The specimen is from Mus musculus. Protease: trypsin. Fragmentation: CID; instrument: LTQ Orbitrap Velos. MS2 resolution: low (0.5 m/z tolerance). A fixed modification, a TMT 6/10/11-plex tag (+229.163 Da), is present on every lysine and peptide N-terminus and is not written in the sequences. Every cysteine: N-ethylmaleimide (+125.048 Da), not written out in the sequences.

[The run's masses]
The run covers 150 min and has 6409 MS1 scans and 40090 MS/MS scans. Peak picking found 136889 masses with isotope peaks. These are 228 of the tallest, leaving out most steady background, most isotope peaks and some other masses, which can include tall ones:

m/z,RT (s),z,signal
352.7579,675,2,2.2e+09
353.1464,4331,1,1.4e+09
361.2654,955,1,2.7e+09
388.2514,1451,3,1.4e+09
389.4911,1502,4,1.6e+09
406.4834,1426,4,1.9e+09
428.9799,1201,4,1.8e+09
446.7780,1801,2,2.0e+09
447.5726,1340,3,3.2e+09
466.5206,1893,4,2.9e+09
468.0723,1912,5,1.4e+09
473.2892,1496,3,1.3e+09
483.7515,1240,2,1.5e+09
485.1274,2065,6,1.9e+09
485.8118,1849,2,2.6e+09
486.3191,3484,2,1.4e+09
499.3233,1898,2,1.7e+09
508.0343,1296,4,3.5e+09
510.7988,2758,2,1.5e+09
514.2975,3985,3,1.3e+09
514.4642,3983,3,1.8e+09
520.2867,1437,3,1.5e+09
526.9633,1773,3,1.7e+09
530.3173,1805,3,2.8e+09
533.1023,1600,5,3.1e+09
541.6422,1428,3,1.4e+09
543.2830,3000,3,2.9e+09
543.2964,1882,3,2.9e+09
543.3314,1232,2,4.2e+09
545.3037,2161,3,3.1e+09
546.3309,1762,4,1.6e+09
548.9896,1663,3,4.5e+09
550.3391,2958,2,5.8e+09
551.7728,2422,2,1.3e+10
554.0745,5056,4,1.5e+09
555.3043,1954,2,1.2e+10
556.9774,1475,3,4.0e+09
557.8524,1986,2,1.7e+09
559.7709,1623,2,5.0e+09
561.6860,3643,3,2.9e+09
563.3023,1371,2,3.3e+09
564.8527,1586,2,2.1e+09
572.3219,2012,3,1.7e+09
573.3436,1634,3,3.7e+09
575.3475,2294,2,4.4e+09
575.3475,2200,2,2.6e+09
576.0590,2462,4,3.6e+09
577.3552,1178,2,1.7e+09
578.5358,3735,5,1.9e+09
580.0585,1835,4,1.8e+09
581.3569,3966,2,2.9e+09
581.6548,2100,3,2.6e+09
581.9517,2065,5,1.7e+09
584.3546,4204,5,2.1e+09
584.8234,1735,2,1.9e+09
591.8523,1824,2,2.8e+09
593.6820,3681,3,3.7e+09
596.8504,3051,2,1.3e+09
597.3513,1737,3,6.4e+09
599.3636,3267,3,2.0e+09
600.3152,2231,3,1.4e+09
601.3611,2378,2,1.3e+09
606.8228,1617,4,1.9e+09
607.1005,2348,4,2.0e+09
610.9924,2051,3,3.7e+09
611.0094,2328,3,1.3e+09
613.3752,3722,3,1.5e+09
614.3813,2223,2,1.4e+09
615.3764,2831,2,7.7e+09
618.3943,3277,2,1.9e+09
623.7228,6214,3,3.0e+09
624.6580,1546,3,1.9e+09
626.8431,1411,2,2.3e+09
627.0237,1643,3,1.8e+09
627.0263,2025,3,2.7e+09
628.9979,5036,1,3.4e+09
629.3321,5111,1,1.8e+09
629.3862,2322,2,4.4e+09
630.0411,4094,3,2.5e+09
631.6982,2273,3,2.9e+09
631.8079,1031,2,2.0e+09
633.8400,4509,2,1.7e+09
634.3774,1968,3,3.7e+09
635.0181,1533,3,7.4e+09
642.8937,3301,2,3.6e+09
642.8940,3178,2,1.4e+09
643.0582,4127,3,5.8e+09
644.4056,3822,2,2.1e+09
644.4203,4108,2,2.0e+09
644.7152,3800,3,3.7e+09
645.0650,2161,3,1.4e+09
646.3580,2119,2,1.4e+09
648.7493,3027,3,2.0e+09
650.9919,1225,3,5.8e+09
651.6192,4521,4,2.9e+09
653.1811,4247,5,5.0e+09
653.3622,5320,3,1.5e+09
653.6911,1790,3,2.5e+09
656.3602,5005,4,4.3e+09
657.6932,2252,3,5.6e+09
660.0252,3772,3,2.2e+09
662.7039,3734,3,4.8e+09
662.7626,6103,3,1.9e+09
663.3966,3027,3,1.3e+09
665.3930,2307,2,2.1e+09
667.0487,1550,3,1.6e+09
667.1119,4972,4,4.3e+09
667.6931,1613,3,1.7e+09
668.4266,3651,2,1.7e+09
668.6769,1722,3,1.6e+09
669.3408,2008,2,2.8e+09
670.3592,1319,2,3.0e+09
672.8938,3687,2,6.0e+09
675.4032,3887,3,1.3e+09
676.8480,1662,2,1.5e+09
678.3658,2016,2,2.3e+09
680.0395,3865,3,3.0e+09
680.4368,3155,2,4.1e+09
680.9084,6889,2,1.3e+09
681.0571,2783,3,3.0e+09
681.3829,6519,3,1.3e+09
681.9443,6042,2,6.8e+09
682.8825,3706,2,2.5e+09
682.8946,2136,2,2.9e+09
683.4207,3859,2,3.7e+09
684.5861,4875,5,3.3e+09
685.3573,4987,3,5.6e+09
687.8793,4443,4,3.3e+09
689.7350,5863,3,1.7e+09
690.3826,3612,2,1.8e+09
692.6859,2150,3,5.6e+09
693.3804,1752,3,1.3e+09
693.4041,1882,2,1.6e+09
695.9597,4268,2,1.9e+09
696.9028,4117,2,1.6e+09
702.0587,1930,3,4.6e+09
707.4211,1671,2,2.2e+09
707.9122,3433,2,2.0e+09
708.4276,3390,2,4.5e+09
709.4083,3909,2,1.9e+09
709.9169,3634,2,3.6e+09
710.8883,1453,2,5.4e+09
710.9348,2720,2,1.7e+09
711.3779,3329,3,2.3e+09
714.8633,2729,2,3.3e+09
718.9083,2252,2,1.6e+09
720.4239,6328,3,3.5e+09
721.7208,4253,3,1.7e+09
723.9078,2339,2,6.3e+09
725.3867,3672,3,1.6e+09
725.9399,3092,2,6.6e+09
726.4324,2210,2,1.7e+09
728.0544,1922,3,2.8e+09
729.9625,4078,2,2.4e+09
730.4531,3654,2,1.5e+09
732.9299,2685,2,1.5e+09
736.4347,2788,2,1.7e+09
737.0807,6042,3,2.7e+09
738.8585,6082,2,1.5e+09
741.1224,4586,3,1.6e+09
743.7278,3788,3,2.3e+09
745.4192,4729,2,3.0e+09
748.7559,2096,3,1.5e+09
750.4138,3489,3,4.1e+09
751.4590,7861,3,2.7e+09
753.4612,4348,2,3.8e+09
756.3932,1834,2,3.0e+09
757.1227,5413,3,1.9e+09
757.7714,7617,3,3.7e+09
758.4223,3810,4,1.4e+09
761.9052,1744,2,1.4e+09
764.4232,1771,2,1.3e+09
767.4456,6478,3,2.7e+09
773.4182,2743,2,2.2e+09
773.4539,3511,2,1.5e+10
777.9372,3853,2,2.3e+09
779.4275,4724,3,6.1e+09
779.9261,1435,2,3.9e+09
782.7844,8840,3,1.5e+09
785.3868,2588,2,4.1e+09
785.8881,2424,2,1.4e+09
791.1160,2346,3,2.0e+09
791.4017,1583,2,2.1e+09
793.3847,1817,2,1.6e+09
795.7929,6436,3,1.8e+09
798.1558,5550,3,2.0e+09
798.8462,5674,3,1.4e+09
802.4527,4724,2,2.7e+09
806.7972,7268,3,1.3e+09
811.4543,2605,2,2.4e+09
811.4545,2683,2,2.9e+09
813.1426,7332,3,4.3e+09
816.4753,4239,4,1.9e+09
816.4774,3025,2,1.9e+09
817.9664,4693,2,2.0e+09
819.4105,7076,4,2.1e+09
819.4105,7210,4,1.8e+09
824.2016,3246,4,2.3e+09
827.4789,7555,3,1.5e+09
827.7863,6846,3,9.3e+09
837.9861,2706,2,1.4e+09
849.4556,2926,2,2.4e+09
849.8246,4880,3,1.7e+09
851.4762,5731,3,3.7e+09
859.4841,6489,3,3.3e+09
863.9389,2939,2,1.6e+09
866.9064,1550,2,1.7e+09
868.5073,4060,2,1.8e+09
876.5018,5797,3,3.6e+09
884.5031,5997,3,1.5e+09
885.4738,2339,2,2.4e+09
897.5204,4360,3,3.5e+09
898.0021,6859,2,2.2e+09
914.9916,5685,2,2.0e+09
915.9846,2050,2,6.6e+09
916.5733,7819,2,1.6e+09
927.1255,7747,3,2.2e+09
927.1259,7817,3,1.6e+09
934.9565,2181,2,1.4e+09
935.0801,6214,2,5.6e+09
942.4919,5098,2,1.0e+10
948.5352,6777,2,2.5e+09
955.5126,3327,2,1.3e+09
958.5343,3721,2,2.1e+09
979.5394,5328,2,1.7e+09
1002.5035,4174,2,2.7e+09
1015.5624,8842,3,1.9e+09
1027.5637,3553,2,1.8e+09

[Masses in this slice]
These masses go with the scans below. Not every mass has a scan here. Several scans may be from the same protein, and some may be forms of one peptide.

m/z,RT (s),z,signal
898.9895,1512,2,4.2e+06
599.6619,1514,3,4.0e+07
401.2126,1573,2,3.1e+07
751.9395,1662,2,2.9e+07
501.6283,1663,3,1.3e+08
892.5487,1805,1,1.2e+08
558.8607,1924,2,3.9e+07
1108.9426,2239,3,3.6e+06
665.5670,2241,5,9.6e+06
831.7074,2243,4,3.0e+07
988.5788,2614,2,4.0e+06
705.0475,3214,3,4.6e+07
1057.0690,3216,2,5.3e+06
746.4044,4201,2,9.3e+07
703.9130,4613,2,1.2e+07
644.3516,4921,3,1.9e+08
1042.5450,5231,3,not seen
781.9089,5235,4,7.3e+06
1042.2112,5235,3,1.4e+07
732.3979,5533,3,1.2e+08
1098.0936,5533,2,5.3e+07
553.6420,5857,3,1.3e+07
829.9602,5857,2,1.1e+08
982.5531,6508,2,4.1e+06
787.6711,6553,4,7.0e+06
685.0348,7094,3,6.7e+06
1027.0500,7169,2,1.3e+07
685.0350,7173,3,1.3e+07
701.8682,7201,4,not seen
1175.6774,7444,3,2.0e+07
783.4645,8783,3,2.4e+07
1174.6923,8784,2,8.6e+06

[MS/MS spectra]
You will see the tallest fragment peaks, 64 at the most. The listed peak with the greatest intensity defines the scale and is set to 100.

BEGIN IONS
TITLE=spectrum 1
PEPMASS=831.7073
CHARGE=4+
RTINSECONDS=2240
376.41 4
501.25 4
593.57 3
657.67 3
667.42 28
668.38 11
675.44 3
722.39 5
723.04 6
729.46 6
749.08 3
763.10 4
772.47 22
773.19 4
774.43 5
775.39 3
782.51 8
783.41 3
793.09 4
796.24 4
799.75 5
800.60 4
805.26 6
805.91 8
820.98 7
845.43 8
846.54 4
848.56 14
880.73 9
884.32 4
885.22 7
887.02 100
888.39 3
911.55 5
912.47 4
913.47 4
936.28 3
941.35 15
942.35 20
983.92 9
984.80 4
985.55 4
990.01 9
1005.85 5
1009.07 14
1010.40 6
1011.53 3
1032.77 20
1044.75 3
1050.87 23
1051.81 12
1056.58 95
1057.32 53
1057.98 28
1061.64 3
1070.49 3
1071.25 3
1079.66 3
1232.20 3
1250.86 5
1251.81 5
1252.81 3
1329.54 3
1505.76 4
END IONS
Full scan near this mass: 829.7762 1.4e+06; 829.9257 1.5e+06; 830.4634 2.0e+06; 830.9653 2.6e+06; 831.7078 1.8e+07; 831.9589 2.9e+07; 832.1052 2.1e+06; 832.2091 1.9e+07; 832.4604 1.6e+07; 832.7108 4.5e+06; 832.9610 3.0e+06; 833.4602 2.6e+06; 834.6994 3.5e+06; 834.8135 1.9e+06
Peaks accounted for: [(376.41, "y1+ +K"), (667.42, "y3+ +YQ"), (782.51, "y4+ +D"), (911.55, "y5+ +E"), (1010.40, "y6+ +V"), (749.08, "y8++ +KE"), (941.35, "y12++"), (501.25, "b3+ +AAE"), (675.44, "b5+ +SS"), (774.43, "b6+ +V"), (845.43, "b7+ +A"), (942.35, "b8+ +P"), (722.39, "b12++"), (772.47, "b18+++"), (848.56, "b20+++ +VE"), (983.92, "b23+++ +DYQ"), (668.38, "y3+ M+1"), (775.39, "b6+ M+1"), (783.41, "y4+ M+1"), (846.54, "b7+ M+1")]
Shortlist:
1) AAESSVAPSREELLGTKEVEDYQK [secure, 99%]

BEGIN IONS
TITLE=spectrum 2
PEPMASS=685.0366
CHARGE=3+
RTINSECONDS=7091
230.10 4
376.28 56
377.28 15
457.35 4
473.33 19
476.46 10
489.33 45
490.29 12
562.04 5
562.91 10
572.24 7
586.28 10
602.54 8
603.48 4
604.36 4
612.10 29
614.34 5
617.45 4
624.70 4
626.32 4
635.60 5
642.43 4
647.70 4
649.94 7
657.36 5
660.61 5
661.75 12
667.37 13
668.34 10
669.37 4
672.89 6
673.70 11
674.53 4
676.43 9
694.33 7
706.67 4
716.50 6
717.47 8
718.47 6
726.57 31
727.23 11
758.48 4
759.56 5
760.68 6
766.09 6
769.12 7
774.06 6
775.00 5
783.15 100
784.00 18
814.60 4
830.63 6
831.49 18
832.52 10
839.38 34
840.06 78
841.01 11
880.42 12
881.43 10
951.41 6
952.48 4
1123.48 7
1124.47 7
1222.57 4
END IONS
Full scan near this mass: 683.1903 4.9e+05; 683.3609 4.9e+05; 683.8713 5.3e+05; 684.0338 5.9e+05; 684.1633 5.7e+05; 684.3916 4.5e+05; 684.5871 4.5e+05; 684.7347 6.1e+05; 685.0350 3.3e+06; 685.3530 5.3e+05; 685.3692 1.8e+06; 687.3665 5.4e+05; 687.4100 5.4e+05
Peaks accounted for: [(376.28, "y1+ +K"), (489.33, "y2+ +L"), (602.54, "y3+ +L"), (717.47, "y4+ +D"), (831.49, "y5+ +N"), (694.33, "b4+"), (880.42, "b5+ +W"), (951.41, "b6+ +A"), (476.46, "b6++"), (1123.48, "b8+ +GD"), (1222.57, "b9+ +V"), (612.10, "b9++"), (726.57, "b11++ +ND"), (783.15, "b12++ +L"), (839.38, "b13++ +L"), (377.28, "y1+ M+1"), (490.29, "y2+ M+1"), (603.48, "y3+ M+1"), (832.52, "y5+ M+1"), (952.48, "b6+ M+1")]
Shortlist:
1) AFDMWAGDVNDLLK [secure, 99%]

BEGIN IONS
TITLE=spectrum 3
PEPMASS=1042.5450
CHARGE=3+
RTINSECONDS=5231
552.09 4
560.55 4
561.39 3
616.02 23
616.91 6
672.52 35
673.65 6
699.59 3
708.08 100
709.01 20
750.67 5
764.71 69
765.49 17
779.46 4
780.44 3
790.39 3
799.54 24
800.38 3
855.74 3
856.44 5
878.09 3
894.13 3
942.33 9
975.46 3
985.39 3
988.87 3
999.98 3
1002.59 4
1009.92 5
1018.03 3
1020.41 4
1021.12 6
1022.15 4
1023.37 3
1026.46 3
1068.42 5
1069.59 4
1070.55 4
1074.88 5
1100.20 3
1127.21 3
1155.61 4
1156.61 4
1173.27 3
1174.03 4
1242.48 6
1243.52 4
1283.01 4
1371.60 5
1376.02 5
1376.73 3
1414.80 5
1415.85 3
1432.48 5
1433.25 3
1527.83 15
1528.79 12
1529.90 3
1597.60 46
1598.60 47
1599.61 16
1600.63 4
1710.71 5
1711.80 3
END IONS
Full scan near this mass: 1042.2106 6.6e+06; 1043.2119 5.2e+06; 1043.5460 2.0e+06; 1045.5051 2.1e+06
Peaks accounted for: [(779.46, "y6+"), (1068.42, "y9+ +SSD"), (1242.48, "y11+ +SS"), (1371.60, "y12+ +E"), (750.67, "y13++ +E"), (1597.60, "y14+ +P"), (799.54, "y14++"), (1710.71, "y15+ +L"), (855.74, "y15++"), (616.02, "b7++"), (672.52, "b8++ +L"), (1414.80, "b9+ +A"), (708.08, "b9++"), (1527.83, "b10+ +L"), (764.71, "b10++"), (942.33, "b13++ +PEE"), (1069.59, "y9+ M+1"), (1243.52, "y11+ M+1"), (1415.85, "b9+ M+1"), (1528.79, "b10+ M+1"), (1598.60, "y14+ M+1"), (1711.80, "y15+ M+1")]
Shortlist:
1) KVVEGMQLALPEESSSSDSMWLSR via the M+1 peak [secure, 98%]

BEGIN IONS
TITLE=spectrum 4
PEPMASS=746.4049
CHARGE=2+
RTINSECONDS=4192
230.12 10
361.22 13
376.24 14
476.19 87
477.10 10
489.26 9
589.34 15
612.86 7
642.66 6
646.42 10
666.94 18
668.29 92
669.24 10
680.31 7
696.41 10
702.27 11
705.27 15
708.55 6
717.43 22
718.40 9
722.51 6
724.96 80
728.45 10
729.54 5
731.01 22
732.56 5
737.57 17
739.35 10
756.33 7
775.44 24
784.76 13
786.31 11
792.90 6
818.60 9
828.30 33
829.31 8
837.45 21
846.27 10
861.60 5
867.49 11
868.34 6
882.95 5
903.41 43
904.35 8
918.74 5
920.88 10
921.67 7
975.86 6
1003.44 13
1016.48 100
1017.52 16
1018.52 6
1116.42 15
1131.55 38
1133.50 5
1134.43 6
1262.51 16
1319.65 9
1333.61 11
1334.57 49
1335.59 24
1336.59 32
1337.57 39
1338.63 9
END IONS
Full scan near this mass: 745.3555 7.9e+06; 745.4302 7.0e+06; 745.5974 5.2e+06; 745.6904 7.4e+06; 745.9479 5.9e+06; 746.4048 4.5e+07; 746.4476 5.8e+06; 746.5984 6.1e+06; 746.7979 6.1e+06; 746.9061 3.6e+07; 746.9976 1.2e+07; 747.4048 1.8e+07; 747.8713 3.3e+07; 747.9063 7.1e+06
Peaks accounted for: [(376.24, "y1+ +K"), (489.26, "y2+ +L"), (717.43, "y3+ +C"), (846.27, "y4+ +E"), (903.41, "y5+ +G"), (1016.48, "y6+ +L"), (1131.55, "y7+ +D"), (361.22, "b1+ +M"), (476.19, "b2+ +D"), (589.34, "b3+ +L"), (646.42, "b4+ +G"), (775.44, "b5+ +E"), (1003.44, "b6+ +C"), (1116.42, "b7+ +L"), (737.57, "prec-H2O++"), (477.10, "b2+ M+1"), (718.40, "y3+ M+1"), (904.35, "y5+ M+1"), (1017.52, "y6+ M+1")]
Shortlist:
1) MDLGECLK [secure, 99%]

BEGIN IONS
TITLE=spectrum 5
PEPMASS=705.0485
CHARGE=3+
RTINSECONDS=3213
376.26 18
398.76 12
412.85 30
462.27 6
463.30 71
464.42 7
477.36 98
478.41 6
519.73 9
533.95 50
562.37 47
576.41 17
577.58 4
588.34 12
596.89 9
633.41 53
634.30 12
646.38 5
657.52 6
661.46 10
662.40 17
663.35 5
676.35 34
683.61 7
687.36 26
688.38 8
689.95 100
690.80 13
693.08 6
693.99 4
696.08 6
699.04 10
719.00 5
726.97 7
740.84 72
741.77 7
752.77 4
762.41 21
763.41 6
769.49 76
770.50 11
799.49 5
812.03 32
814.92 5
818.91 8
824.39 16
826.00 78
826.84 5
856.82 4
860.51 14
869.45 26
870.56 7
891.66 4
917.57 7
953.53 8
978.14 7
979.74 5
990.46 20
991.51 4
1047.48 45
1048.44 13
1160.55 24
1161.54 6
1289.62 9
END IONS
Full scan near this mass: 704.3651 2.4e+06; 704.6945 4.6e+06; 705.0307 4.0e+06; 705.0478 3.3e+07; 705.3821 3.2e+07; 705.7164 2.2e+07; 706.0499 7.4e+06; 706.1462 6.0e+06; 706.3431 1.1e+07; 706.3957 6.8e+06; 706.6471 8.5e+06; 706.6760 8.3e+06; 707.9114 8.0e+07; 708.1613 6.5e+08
Peaks accounted for: [(376.26, "y1+ +K"), (463.30, "y2+ +S"), (576.41, "y3+ +I"), (633.41, "y4+ +G"), (762.41, "y5+ +E"), (990.46, "y6+ +C"), (1047.48, "y7+ +G"), (1160.55, "y8+ +L"), (1289.62, "y9+ +E"), (588.34, "b3+ +MVQ"), (687.36, "b4+ +V"), (824.39, "b5+ +H"), (412.85, "b5++"), (953.53, "b6+ +E"), (477.36, "b6++"), (533.95, "b7++ +L"), (562.37, "b8++ +G"), (676.35, "b9++ +C"), (740.84, "b10++ +E"), (769.49, "b11++ +G"), (826.00, "b12++ +I"), (869.45, "b13++ +S"), (860.51, "b13-H2O++"), (818.91, "y12-NH3++ or y12-H2O++"), (699.04, "prec-H2O+++"), (464.42, "y2+ M+1"), (577.58, "y3+ M+1"), (634.30, "y4+ M+1"), (688.38, "b4+ M+1"), (991.51, "y6+ M+1"), (1048.44, "y7+ M+1"), (1161.54, "y8+ M+1")]
Shortlist:
1) MVQVHELGCEGISK [secure, 99%]

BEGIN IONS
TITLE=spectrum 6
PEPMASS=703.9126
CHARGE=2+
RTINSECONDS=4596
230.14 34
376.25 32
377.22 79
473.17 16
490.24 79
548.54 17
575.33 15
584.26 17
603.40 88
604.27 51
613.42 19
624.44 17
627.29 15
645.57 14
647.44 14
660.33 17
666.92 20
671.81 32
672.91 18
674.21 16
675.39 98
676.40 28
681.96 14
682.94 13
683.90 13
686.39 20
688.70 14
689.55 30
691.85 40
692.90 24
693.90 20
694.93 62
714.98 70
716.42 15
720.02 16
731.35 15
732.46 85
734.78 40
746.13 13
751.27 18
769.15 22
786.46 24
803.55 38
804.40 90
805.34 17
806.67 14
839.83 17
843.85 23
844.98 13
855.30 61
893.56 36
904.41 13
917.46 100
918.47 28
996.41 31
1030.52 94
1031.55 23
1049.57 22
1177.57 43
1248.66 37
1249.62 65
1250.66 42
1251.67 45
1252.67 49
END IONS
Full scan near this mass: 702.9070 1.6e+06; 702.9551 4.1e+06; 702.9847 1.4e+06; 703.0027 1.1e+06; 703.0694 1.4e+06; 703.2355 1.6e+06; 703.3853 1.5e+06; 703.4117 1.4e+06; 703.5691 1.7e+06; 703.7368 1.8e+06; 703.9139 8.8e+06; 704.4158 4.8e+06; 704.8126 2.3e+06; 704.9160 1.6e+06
Peaks accounted for: [(376.25, "y1+ +K"), (675.39, "y3+ +AC"), (804.40, "y4+ +E"), (917.46, "y5+ +L"), (1030.52, "y6+ +L"), (377.22, "b1+ +F"), (490.24, "b2+ +L"), (603.40, "b3+ +L"), (732.46, "b4+ +E"), (803.55, "b5+ +A"), (1031.55, "b6+ +C"), (575.33, "a3+"), (786.46, "y4-H2O+ or b5-NH3+"), (694.93, "prec-H2O++"), (676.40, "y3+ M+1"), (805.34, "y4+ M+1"), (918.47, "y5+ M+1")]
Shortlist:
1) FLLEACK [probable, 90%]
2) FLIEACK [outside chance, 5%]
I/L variants: identical fragment masses.

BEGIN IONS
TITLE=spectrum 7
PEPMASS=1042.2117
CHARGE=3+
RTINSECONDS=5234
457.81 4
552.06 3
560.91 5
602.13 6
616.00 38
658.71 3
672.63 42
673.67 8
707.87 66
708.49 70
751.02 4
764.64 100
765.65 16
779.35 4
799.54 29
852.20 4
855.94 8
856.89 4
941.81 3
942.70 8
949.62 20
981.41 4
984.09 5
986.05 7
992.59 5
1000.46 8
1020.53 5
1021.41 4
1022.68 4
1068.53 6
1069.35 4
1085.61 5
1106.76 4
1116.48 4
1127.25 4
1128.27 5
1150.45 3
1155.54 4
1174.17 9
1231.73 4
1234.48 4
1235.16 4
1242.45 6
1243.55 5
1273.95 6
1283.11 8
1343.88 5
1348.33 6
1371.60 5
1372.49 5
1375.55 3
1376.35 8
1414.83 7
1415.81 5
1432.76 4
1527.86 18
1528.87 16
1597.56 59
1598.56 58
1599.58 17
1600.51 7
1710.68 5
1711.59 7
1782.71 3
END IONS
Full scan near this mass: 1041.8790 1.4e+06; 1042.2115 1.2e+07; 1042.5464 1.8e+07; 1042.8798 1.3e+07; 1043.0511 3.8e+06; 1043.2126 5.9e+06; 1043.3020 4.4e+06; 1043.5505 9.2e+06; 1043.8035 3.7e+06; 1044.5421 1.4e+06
Peaks accounted for: [(779.35, "y6+"), (981.41, "y8+ +SD"), (1155.54, "y10+ +SS"), (1242.45, "y11+ +S"), (1371.60, "y12+ +E"), (751.02, "y13++ +E"), (1597.56, "y14+ +P"), (799.54, "y14++"), (1710.68, "y15+ +L"), (855.94, "y15++"), (457.81, "b4++"), (616.00, "b7++ +GMQ"), (1343.88, "b8+ +L"), (672.63, "b8++"), (1414.83, "b9+ +A"), (707.87, "b9++"), (1527.86, "b10+ +L"), (764.64, "b10++"), (1375.55, "b21++"), (1085.61, "b6-NH3+"), (1243.55, "y11+ M+1"), (1372.49, "y12+ M+1"), (1415.81, "b9+ M+1"), (1528.87, "b10+ M+1"), (1598.56, "y14+ M+1")]
Shortlist:
1) KVVEGMQLALPEESSSSDSMWLSR [secure, 99%]

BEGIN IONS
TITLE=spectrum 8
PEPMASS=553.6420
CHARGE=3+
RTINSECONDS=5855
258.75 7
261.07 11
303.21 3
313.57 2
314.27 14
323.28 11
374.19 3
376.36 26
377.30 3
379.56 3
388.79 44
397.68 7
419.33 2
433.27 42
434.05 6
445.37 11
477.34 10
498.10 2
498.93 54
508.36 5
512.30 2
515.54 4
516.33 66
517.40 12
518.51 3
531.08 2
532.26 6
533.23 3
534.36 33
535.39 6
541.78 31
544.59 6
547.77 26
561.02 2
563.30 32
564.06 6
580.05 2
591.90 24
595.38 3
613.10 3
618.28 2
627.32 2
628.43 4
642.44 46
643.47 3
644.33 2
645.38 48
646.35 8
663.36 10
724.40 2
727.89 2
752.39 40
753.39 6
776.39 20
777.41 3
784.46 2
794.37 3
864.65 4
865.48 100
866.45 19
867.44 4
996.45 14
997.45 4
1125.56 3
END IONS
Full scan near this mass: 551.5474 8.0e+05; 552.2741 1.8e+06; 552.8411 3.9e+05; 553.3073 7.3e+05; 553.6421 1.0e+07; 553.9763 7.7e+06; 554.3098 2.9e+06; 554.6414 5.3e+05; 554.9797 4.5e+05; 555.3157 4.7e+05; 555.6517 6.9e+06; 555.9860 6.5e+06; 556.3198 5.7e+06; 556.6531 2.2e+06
Peaks accounted for: [(376.36, "y1+ +K"), (477.34, "y2+ +T"), (534.36, "y3+ +G"), (663.36, "y4+ +E"), (794.37, "y5+ +M"), (397.68, "y5++"), (508.36, "b2+ +MF"), (752.39, "b4+ +PF"), (865.48, "b5+ +I"), (433.27, "b5++"), (996.45, "b6+ +M"), (498.93, "b6++"), (1125.56, "b7+ +E"), (563.30, "b7++"), (591.90, "b8++ +G"), (642.44, "b9++ +T"), (516.33, "y3-H2O+"), (645.38, "y4-H2O+"), (776.39, "y5-H2O+"), (388.79, "y5-H2O++"), (445.37, "y6-H2O++"), (724.40, "a4+"), (547.77, "prec-H2O+++"), (377.30, "y1+ M+1"), (517.40, "y3-H2O+ M+1"), (535.39, "y3+ M+1"), (753.39, "b4+ M+1"), (866.45, "b5+ M+1"), (997.45, "b6+ M+1")]
Shortlist:
1) MFPFIMEGTK [secure, 99%]

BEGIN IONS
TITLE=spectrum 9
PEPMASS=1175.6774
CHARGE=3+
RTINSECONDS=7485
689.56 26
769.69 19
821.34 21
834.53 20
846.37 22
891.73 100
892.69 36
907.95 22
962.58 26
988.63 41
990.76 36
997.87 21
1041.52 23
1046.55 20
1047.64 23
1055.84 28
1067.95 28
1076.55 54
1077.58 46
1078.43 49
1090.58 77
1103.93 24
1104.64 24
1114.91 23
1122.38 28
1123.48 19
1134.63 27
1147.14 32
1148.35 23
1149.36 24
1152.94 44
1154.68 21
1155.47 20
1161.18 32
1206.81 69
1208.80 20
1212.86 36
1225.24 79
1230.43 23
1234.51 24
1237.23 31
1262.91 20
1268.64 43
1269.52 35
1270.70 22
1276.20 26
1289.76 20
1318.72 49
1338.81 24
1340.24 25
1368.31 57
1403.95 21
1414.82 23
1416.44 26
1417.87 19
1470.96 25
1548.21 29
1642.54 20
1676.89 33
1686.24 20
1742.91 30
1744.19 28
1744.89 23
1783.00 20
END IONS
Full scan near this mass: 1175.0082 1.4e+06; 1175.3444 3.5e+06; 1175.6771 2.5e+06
Peaks accounted for: [(689.56, "y4+"), (988.63, "y7+ +VVT"), (1414.82, "y12+"), (1403.95, "y22++"), (846.37, "b5+"), (1076.55, "b7+ +DD"), (834.53, "b10++ +KPH"), (891.73, "b11++ +N"), (1268.64, "b19++"), (1417.87, "b22++ +VVT"), (1154.68, "y9-H2O+"), (1077.58, "b7+ M+1")]
Shortlist:
1) LFLNEDDKPHNPMVNAGAIVVTSLIK via the M+2 peak [favoured, 70%]
2) LFLNEDDKPHN(deam)PMVNAGAIVVTSLIK via the M+1 peak [outside chance, 15%]
The 1 Da shift has two readings: isotope or deamidation.

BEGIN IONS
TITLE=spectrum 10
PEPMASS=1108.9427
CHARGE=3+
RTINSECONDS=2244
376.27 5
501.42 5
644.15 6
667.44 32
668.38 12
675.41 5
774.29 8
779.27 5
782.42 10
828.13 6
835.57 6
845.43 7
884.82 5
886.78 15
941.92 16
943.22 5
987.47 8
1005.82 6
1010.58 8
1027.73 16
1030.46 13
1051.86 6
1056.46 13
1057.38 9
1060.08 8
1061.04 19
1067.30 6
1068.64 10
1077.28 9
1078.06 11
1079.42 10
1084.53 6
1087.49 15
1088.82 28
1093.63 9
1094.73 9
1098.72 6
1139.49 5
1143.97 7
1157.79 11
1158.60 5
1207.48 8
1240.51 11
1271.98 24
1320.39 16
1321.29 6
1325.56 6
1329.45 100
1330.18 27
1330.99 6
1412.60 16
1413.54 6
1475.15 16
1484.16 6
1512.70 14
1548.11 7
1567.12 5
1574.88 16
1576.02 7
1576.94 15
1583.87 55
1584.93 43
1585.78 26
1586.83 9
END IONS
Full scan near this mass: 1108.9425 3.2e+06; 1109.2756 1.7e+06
Peaks accounted for: [(376.27, "y1+ +K"), (667.44, "y3+ +YQ"), (782.42, "y4+ +D"), (1010.58, "y6+ +VE"), (1139.49, "y7+ +E"), (828.13, "y10++ +GTK"), (1005.82, "y13++ +ELL"), (1240.51, "y17++"), (1325.56, "y19++ +VA"), (1412.60, "y21++ +SS"), (941.92, "y21+++"), (1512.70, "y23++ +AE"), (501.42, "b3+ +AAE"), (675.41, "b5+ +SS"), (774.29, "b6+ +V"), (845.43, "b7+ +A"), (835.57, "b14++"), (1157.79, "b18++"), (1207.48, "b19++ +V"), (1271.98, "b20++ +E"), (1329.45, "b21++ +D"), (886.78, "b21+++"), (1475.15, "b23++ +YQ"), (1061.04, "y14-H2O++"), (1320.39, "b21-H2O++"), (668.38, "y3+ M+1")]
Shortlist:
1) AAESSVAPSREELLGTKEVEDYQK via the M+1 peak [secure, 99%]

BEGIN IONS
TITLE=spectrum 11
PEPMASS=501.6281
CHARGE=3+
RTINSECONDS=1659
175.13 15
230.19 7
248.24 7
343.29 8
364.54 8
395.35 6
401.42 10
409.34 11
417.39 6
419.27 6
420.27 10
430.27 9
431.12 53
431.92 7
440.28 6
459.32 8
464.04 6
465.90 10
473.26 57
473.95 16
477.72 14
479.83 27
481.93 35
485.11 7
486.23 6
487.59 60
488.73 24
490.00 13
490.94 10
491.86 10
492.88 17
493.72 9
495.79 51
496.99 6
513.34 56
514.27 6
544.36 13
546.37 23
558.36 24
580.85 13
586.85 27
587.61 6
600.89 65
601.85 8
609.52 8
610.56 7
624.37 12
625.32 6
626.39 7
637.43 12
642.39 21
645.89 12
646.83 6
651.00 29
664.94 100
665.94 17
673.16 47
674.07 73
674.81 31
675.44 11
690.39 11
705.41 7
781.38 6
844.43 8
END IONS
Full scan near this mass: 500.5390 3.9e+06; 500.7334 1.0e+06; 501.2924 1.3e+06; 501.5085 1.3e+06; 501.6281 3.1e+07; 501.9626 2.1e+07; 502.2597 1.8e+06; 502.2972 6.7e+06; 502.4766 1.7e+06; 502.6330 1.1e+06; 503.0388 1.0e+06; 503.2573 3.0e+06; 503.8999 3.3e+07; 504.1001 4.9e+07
Peaks accounted for: [(175.13, "y1+ +R"), (513.34, "y4+ +PLQ"), (642.39, "y5+ +E"), (473.26, "y7++ +FR"), (580.85, "y9++ +SQ"), (343.29, "b1+ +L"), (430.27, "b2+ +S"), (558.36, "b3+ +Q"), (705.41, "b4+ +F"), (431.12, "b5++ +R"), (544.36, "b7++ +EP"), (600.89, "b8++ +L"), (664.94, "b9++ +Q"), (514.27, "y4+ M+1")]
Shortlist:
1) LSQFREPLQR [secure, 99%]

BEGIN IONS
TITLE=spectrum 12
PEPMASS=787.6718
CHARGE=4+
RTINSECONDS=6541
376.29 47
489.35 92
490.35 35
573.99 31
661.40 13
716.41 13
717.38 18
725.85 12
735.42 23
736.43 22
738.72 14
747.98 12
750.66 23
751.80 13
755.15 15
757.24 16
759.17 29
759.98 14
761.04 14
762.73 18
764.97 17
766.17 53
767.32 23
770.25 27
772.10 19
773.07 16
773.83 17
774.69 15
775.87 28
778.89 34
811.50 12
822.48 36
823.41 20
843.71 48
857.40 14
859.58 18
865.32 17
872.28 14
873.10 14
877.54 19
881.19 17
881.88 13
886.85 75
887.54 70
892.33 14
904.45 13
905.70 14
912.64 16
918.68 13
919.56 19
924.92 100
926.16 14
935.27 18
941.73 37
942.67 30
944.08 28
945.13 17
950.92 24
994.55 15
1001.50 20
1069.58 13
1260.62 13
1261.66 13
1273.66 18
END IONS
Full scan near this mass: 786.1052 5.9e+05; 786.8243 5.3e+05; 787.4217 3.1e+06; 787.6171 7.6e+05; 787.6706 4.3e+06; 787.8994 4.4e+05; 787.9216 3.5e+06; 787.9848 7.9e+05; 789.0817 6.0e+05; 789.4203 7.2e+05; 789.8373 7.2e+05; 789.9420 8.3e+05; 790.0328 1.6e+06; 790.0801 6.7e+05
Peaks accounted for: [(376.29, "y1+ +K"), (489.35, "y2+ +L"), (944.08, "y15++"), (1001.50, "y16++ +N"), (735.42, "b4+"), (822.48, "b5+ +S"), (919.56, "b6+ +P"), (573.99, "b8++ +NL"), (1260.62, "b9+ +N"), (843.71, "b13++"), (717.38, "b4-H2O+"), (941.73, "b15-H2O++"), (490.35, "y2+ M+1"), (823.41, "b5+ M+1")]
Shortlist:
1) TQYISPNLNPNDVTLSGCTDGILK via the M+1 peak [favoured, 80%]
2) TQYISPNLN(deam)PNDVTLSGCTDGILK [outside chance, 5%]
The 1 Da shift has two readings: isotope or deamidation.

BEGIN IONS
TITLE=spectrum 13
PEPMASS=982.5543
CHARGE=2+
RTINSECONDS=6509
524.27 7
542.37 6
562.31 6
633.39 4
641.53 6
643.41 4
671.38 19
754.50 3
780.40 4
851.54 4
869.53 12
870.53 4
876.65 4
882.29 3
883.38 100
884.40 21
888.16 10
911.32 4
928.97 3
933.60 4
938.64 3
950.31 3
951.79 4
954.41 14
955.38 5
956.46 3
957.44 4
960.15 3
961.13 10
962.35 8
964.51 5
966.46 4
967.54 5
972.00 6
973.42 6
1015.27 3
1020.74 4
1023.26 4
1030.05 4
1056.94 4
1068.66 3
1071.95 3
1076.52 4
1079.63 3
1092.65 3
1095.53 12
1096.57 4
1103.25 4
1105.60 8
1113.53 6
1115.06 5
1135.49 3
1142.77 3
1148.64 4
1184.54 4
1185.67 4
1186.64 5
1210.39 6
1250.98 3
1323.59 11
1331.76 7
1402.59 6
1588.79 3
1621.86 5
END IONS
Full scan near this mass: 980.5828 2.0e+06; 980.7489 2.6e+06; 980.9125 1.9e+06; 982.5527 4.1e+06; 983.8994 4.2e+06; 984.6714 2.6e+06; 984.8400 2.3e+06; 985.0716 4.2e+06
Peaks accounted for: [(562.31, "y2+ +WK"), (633.39, "y3+ +A"), (780.40, "y4+ +F"), (1095.53, "y7+ +DEA"), (1323.59, "y9+ +LD"), (1621.86, "y12+ +AQV"), (542.37, "b3+ +LAQ"), (641.53, "b4+ +V"), (754.50, "b5+ +L"), (869.53, "b6+ +D"), (1113.53, "b8+ +DE"), (1184.54, "b9+ +A"), (1331.76, "b10+ +F"), (1588.79, "b12+ +AW"), (524.27, "b3-H2O+"), (966.46, "b7-H2O+"), (967.54, "b7-NH3+"), (870.53, "b6+ M+1")]
Shortlist:
1) LAQVLDDEAFAWK [secure, 99%]

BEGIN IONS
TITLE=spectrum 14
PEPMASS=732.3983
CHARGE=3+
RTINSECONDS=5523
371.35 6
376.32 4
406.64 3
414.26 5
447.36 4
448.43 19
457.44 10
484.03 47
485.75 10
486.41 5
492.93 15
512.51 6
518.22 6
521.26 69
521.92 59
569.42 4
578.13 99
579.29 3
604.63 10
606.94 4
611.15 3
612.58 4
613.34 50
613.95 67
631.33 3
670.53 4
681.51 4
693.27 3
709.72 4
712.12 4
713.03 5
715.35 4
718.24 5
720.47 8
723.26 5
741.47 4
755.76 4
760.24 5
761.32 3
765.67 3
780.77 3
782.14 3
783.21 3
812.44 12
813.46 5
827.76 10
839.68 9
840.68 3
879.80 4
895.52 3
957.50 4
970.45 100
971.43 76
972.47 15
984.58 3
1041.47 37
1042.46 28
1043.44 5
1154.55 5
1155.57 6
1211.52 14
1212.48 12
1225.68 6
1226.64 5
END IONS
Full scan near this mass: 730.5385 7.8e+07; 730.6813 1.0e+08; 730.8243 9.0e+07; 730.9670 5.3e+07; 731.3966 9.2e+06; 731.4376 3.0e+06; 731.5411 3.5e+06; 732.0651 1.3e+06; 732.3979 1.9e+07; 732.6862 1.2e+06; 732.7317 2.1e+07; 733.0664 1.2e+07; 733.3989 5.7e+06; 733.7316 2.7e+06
Peaks accounted for: [(518.22, "y3+ +CDR"), (631.33, "y4+ +L"), (760.24, "y5+ +E"), (970.45, "y7+ +PI"), (485.75, "y7++"), (1041.47, "y8+ +A"), (1211.52, "y10+ +GL"), (741.47, "b5+"), (812.44, "b6+ +A"), (457.44, "b7++ +T"), (984.58, "b8+ +A"), (492.93, "b8++"), (521.26, "b9++ +G"), (1225.68, "b11+ +LA"), (613.34, "b11++"), (839.68, "b15++"), (895.52, "b7-H2O+"), (578.13, "b10++ or y9++"), (813.46, "b6+ M+1"), (971.43, "y7+ M+1"), (1042.46, "y8+ M+1"), (1212.48, "y10+ M+1"), (1226.64, "b11+ M+1")]
Shortlist:
1) IQQAAATAGLAPIELCDR [secure, 99%]

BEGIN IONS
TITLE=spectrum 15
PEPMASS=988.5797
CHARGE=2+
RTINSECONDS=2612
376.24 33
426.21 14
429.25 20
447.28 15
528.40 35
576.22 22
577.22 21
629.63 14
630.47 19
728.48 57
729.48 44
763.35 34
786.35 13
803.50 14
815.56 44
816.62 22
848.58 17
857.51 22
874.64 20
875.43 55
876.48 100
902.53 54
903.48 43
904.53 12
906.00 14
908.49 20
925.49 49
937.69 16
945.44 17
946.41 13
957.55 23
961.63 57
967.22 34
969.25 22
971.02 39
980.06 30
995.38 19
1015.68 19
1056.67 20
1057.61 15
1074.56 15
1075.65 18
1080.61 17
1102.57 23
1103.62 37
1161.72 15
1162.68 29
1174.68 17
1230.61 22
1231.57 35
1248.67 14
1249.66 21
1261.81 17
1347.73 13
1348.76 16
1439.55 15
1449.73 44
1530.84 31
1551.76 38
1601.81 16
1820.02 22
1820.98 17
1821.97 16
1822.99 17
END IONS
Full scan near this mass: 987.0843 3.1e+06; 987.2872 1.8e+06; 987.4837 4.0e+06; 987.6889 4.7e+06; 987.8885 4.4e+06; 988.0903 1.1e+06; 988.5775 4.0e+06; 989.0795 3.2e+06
Peaks accounted for: [(376.24, "y1+ +K"), (447.28, "y2+ +A"), (728.48, "y5+ +PAL"), (815.56, "y6+ +S"), (902.53, "y7+ +S"), (1015.68, "y8+ +L"), (1102.57, "y9+ +S"), (1347.73, "y12+ +SSA"), (429.25, "b3+ +AGA"), (528.40, "b4+ +V"), (803.50, "b7+ +TSS"), (961.63, "b9+ +AS"), (1074.56, "b10+ +L"), (1161.72, "b11+ +S"), (1248.67, "b12+ +S"), (1530.84, "y14-NH3+"), (1601.81, "y15-NH3+"), (1056.67, "b10-H2O+"), (1230.61, "b12-H2O+"), (816.62, "y6+ M+1"), (1057.61, "b10-H2O+ M+1")]
Shortlist:
1) AGAVTSSASLSSPALAK [secure, 99%]

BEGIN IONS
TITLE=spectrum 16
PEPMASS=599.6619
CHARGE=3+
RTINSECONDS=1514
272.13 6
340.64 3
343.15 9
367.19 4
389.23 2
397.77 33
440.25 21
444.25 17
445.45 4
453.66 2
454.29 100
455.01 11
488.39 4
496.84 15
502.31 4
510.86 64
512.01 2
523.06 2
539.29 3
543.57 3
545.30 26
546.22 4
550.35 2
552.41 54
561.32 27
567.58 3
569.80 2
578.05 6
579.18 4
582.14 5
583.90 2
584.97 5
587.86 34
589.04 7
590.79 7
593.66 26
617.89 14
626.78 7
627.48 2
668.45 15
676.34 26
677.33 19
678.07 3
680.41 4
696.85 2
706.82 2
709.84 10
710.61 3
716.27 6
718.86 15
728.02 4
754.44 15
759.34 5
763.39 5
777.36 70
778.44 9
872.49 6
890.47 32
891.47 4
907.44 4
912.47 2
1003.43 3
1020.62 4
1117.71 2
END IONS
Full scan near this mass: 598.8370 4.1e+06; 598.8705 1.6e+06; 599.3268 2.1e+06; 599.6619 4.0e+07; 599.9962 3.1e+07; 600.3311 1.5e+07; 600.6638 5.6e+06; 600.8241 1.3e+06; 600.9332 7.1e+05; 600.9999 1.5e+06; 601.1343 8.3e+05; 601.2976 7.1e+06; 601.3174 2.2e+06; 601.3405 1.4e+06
Peaks accounted for: [(272.13, "y2+ +PR"), (343.15, "y3+ +A"), (444.25, "y4+ +T"), (545.30, "y5+ +T"), (676.34, "y6+ +M"), (777.36, "y7+ +T"), (389.23, "y7++"), (890.47, "y8+ +L"), (1117.71, "y10+ +NL"), (367.19, "b1+ +H"), (680.41, "b4+ +QGQ"), (340.64, "b4++"), (397.77, "b5++ +N"), (907.44, "b6+ +L"), (454.29, "b6++"), (1020.62, "b7+ +L"), (510.86, "b7++"), (561.32, "b8++ +T"), (626.78, "b9++ +M"), (728.02, "b11++ +TT"), (763.39, "b12++ +A"), (759.34, "y7-H2O+"), (872.49, "y8-H2O+"), (617.89, "b9-H2O++"), (668.45, "b10-H2O++"), (718.86, "b11-H2O++"), (754.44, "b12-H2O++"), (552.41, "b3+ or b8-H2O++"), (593.66, "prec-H2O+++"), (546.22, "y5+ M+1"), (778.44, "y7+ M+1"), (891.47, "y8+ M+1")]
Shortlist:
1) HQGQNLLTMTTAPR [secure, 99%]

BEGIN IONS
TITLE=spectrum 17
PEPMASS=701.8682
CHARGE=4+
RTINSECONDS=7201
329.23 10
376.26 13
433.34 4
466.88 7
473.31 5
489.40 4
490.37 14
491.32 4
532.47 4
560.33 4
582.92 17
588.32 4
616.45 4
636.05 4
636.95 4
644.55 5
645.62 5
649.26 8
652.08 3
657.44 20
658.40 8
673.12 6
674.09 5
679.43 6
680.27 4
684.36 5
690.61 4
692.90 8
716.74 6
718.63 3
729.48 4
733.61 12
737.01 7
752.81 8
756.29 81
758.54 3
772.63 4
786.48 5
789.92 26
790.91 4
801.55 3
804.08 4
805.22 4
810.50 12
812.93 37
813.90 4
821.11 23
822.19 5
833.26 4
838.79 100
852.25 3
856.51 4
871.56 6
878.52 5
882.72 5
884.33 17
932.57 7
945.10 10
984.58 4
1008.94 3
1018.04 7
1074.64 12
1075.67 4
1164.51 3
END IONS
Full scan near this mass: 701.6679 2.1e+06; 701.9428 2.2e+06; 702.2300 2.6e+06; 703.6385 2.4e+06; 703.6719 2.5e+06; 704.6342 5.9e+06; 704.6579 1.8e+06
Peaks accounted for: [(376.26, "y1+ +K"), (489.40, "y2+ +L"), (560.33, "y3+ +A"), (657.44, "y4+ +P"), (329.23, "y4++"), (772.63, "y13++"), (821.11, "y14++ +P"), (871.56, "y15++ +T"), (473.31, "b2+ +QD"), (733.61, "b4+ +ME"), (932.57, "b6+ +QA"), (1164.51, "b8+ +MT"), (582.92, "b8++"), (1074.64, "b18++"), (810.50, "y6-NH3+"), (658.40, "y4+ M+1")]
Shortlist:
1) QDMEQAMTPSEMANALGLPALK [probable, 90%]

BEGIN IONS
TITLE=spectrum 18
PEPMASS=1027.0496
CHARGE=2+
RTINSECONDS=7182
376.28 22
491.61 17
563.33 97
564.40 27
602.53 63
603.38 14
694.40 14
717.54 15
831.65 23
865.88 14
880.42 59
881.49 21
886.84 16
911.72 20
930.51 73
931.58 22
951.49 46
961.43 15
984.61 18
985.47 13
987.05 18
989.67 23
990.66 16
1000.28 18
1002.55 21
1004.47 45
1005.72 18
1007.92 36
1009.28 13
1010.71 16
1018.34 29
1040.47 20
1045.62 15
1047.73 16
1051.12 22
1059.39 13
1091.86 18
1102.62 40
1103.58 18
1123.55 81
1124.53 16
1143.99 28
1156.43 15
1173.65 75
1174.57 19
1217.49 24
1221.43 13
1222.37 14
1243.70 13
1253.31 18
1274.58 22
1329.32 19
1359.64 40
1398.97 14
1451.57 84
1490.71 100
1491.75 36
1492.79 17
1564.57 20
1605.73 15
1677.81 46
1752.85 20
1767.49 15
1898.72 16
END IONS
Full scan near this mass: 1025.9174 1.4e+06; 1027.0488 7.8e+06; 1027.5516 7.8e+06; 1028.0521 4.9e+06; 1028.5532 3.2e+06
Same neutral mass as scan 2, in a different charge state, but 2 min later. Recurring here: that scan's b4+, b5+, b6+, b8+, y1+, y3+, y4+ and y5+.
Peaks accounted for: [(376.28, "y1+ +K"), (602.53, "y3+ +LL"), (717.54, "y4+ +D"), (831.65, "y5+ +N"), (930.51, "y6+ +V"), (1045.62, "y7+ +D"), (1102.62, "y8+ +G"), (1173.65, "y9+ +A"), (1359.64, "y10+ +W"), (1490.71, "y11+ +M"), (1605.73, "y12+ +D"), (1752.85, "y13+ +F"), (563.33, "b3+ +AFD"), (694.40, "b4+ +M"), (880.42, "b5+ +W"), (951.49, "b6+ +A"), (1123.55, "b8+ +GD"), (1451.57, "b11+ +VND"), (1677.81, "b13+ +LL"), (1018.34, "prec-H2O++"), (564.40, "b3+ M+1"), (603.38, "y3+ M+1"), (881.49, "b5+ M+1"), (931.58, "y6+ M+1"), (1103.58, "y8+ M+1"), (1124.53, "b8+ M+1"), (1174.57, "y9+ M+1"), (1491.75, "y11+ M+1")]
Shortlist:
1) AFDMWAGDVNDLLK [secure, 99%]

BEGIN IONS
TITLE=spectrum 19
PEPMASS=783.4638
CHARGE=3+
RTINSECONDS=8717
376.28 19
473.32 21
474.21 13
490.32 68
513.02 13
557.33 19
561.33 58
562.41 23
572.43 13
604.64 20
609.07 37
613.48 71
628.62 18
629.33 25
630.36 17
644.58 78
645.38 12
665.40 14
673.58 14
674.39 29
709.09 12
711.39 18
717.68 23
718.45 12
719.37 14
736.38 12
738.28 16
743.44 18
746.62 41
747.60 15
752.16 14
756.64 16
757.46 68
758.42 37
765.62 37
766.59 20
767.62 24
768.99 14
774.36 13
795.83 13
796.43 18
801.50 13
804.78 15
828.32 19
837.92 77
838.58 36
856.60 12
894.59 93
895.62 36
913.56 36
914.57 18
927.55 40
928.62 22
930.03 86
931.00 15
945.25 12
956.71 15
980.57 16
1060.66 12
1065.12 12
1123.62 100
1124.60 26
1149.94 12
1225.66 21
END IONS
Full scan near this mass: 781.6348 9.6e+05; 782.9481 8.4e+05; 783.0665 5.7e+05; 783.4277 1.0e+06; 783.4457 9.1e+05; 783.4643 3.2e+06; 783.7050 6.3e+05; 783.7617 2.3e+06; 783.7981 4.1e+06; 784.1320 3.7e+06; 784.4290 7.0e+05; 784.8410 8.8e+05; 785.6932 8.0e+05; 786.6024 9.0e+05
Peaks accounted for: [(376.28, "y1+ +K"), (490.32, "y2+ +N"), (561.33, "y3+ +A"), (674.39, "y4+ +L"), (1225.66, "y8+"), (613.48, "y8++"), (711.39, "y10++ +PV"), (804.78, "y12++ +GE"), (557.33, "b3+ +LTL"), (927.55, "b7+"), (513.02, "b8++ +P"), (1123.62, "b9+ +V"), (837.92, "b13++"), (894.59, "b14++ +L"), (930.03, "b15++ +A"), (473.32, "y2-NH3+"), (928.62, "b7+ M+1"), (1124.60, "b9+ M+1")]
Shortlist:
1) LTLPSGEPVPCLLLANK [secure, 99%]

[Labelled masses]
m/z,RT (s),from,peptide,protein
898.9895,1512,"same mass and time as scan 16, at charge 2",HQGQNLLTMTTAPR,Aoc3
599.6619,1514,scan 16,HQGQNLLTMTTAPR,Aoc3
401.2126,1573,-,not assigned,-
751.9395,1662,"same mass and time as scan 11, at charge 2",LSQFREPLQR,Mars2
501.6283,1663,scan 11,LSQFREPLQR,Mars2
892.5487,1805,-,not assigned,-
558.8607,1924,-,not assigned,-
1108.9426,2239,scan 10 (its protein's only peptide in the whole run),AAESSVAPSREELLGTKEVEDYQK via the M+1 peak,Mrps35 (rests on one peptide)
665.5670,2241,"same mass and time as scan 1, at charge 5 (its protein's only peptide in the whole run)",AAESSVAPSREELLGTKEVEDYQK,Mrps35 (rests on one peptide)
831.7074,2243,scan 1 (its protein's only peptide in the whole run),AAESSVAPSREELLGTKEVEDYQK,Mrps35 (rests on one peptide)
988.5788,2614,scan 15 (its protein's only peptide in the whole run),AGAVTSSASLSSPALAK,Tcof1 (rests on one peptide)
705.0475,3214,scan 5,MVQVHELGCEGISK,Sec23a
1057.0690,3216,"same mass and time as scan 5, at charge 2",MVQVHELGCEGISK,Sec23a
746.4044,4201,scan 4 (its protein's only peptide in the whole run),MDLGECLK,Luc7l2 (rests on one peptide)
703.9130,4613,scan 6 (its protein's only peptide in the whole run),FLLEACK,Gls (or a close relative) (rests on one peptide)
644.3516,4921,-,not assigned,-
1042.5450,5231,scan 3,KVVEGMQLALPEESSSSDSMWLSR via the M+1 peak,Stag2
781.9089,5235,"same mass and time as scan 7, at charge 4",KVVEGMQLALPEESSSSDSMWLSR,Stag2
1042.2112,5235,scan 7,KVVEGMQLALPEESSSSDSMWLSR,Stag2
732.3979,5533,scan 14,IQQAAATAGLAPIELCDR,Mars2
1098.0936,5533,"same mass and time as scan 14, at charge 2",IQQAAATAGLAPIELCDR,Mars2
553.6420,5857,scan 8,MFPFIMEGTK,Ckap5
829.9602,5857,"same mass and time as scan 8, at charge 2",MFPFIMEGTK,Ckap5
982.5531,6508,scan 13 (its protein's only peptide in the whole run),LAQVLDDEAFAWK,Chst15 (rests on one peptide)
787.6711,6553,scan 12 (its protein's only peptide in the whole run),TQYISPNLNPNDVTLSGCTDGILK via the M+1 peak (uncertain),Tep1 (rests on one peptide)
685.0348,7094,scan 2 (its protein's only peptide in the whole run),AFDMWAGDVNDLLK,Fam3a (rests on one peptide)
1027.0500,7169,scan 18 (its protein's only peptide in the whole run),AFDMWAGDVNDLLK,Fam3a (rests on one peptide)
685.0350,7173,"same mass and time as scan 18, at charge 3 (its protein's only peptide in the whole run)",AFDMWAGDVNDLLK,Fam3a (rests on one peptide)
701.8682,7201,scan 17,QDMEQAMTPSEMANALGLPALK,Arl1
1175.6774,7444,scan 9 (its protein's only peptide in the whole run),LFLNEDDKPHNPMVNAGAIVVTSLIK via the M+2 peak (uncertain),Gls (rests on one peptide)
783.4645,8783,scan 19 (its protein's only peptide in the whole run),LTLPSGEPVPCLLLANK,Rab29 (rests on one peptide)
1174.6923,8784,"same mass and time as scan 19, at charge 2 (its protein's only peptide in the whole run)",LTLPSGEPVPCLLLANK,Rab29 (rests on one peptide)

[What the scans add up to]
- Scans 6 and 9: 2 peptides of Glutaminase kidney isoform, mitochondrial (Gls, D3Z7P3). These scans cover residues 326-351 and 609-615 of its 674 residues. 1 of the peptides could also come from a close relative.
- Scans 11 and 14: 2 peptides of Methionine--tRNA ligase, mitochondrial (Mars2, Q499X9). These scans cover residues 92-109 and 208-217 of its 586 residues.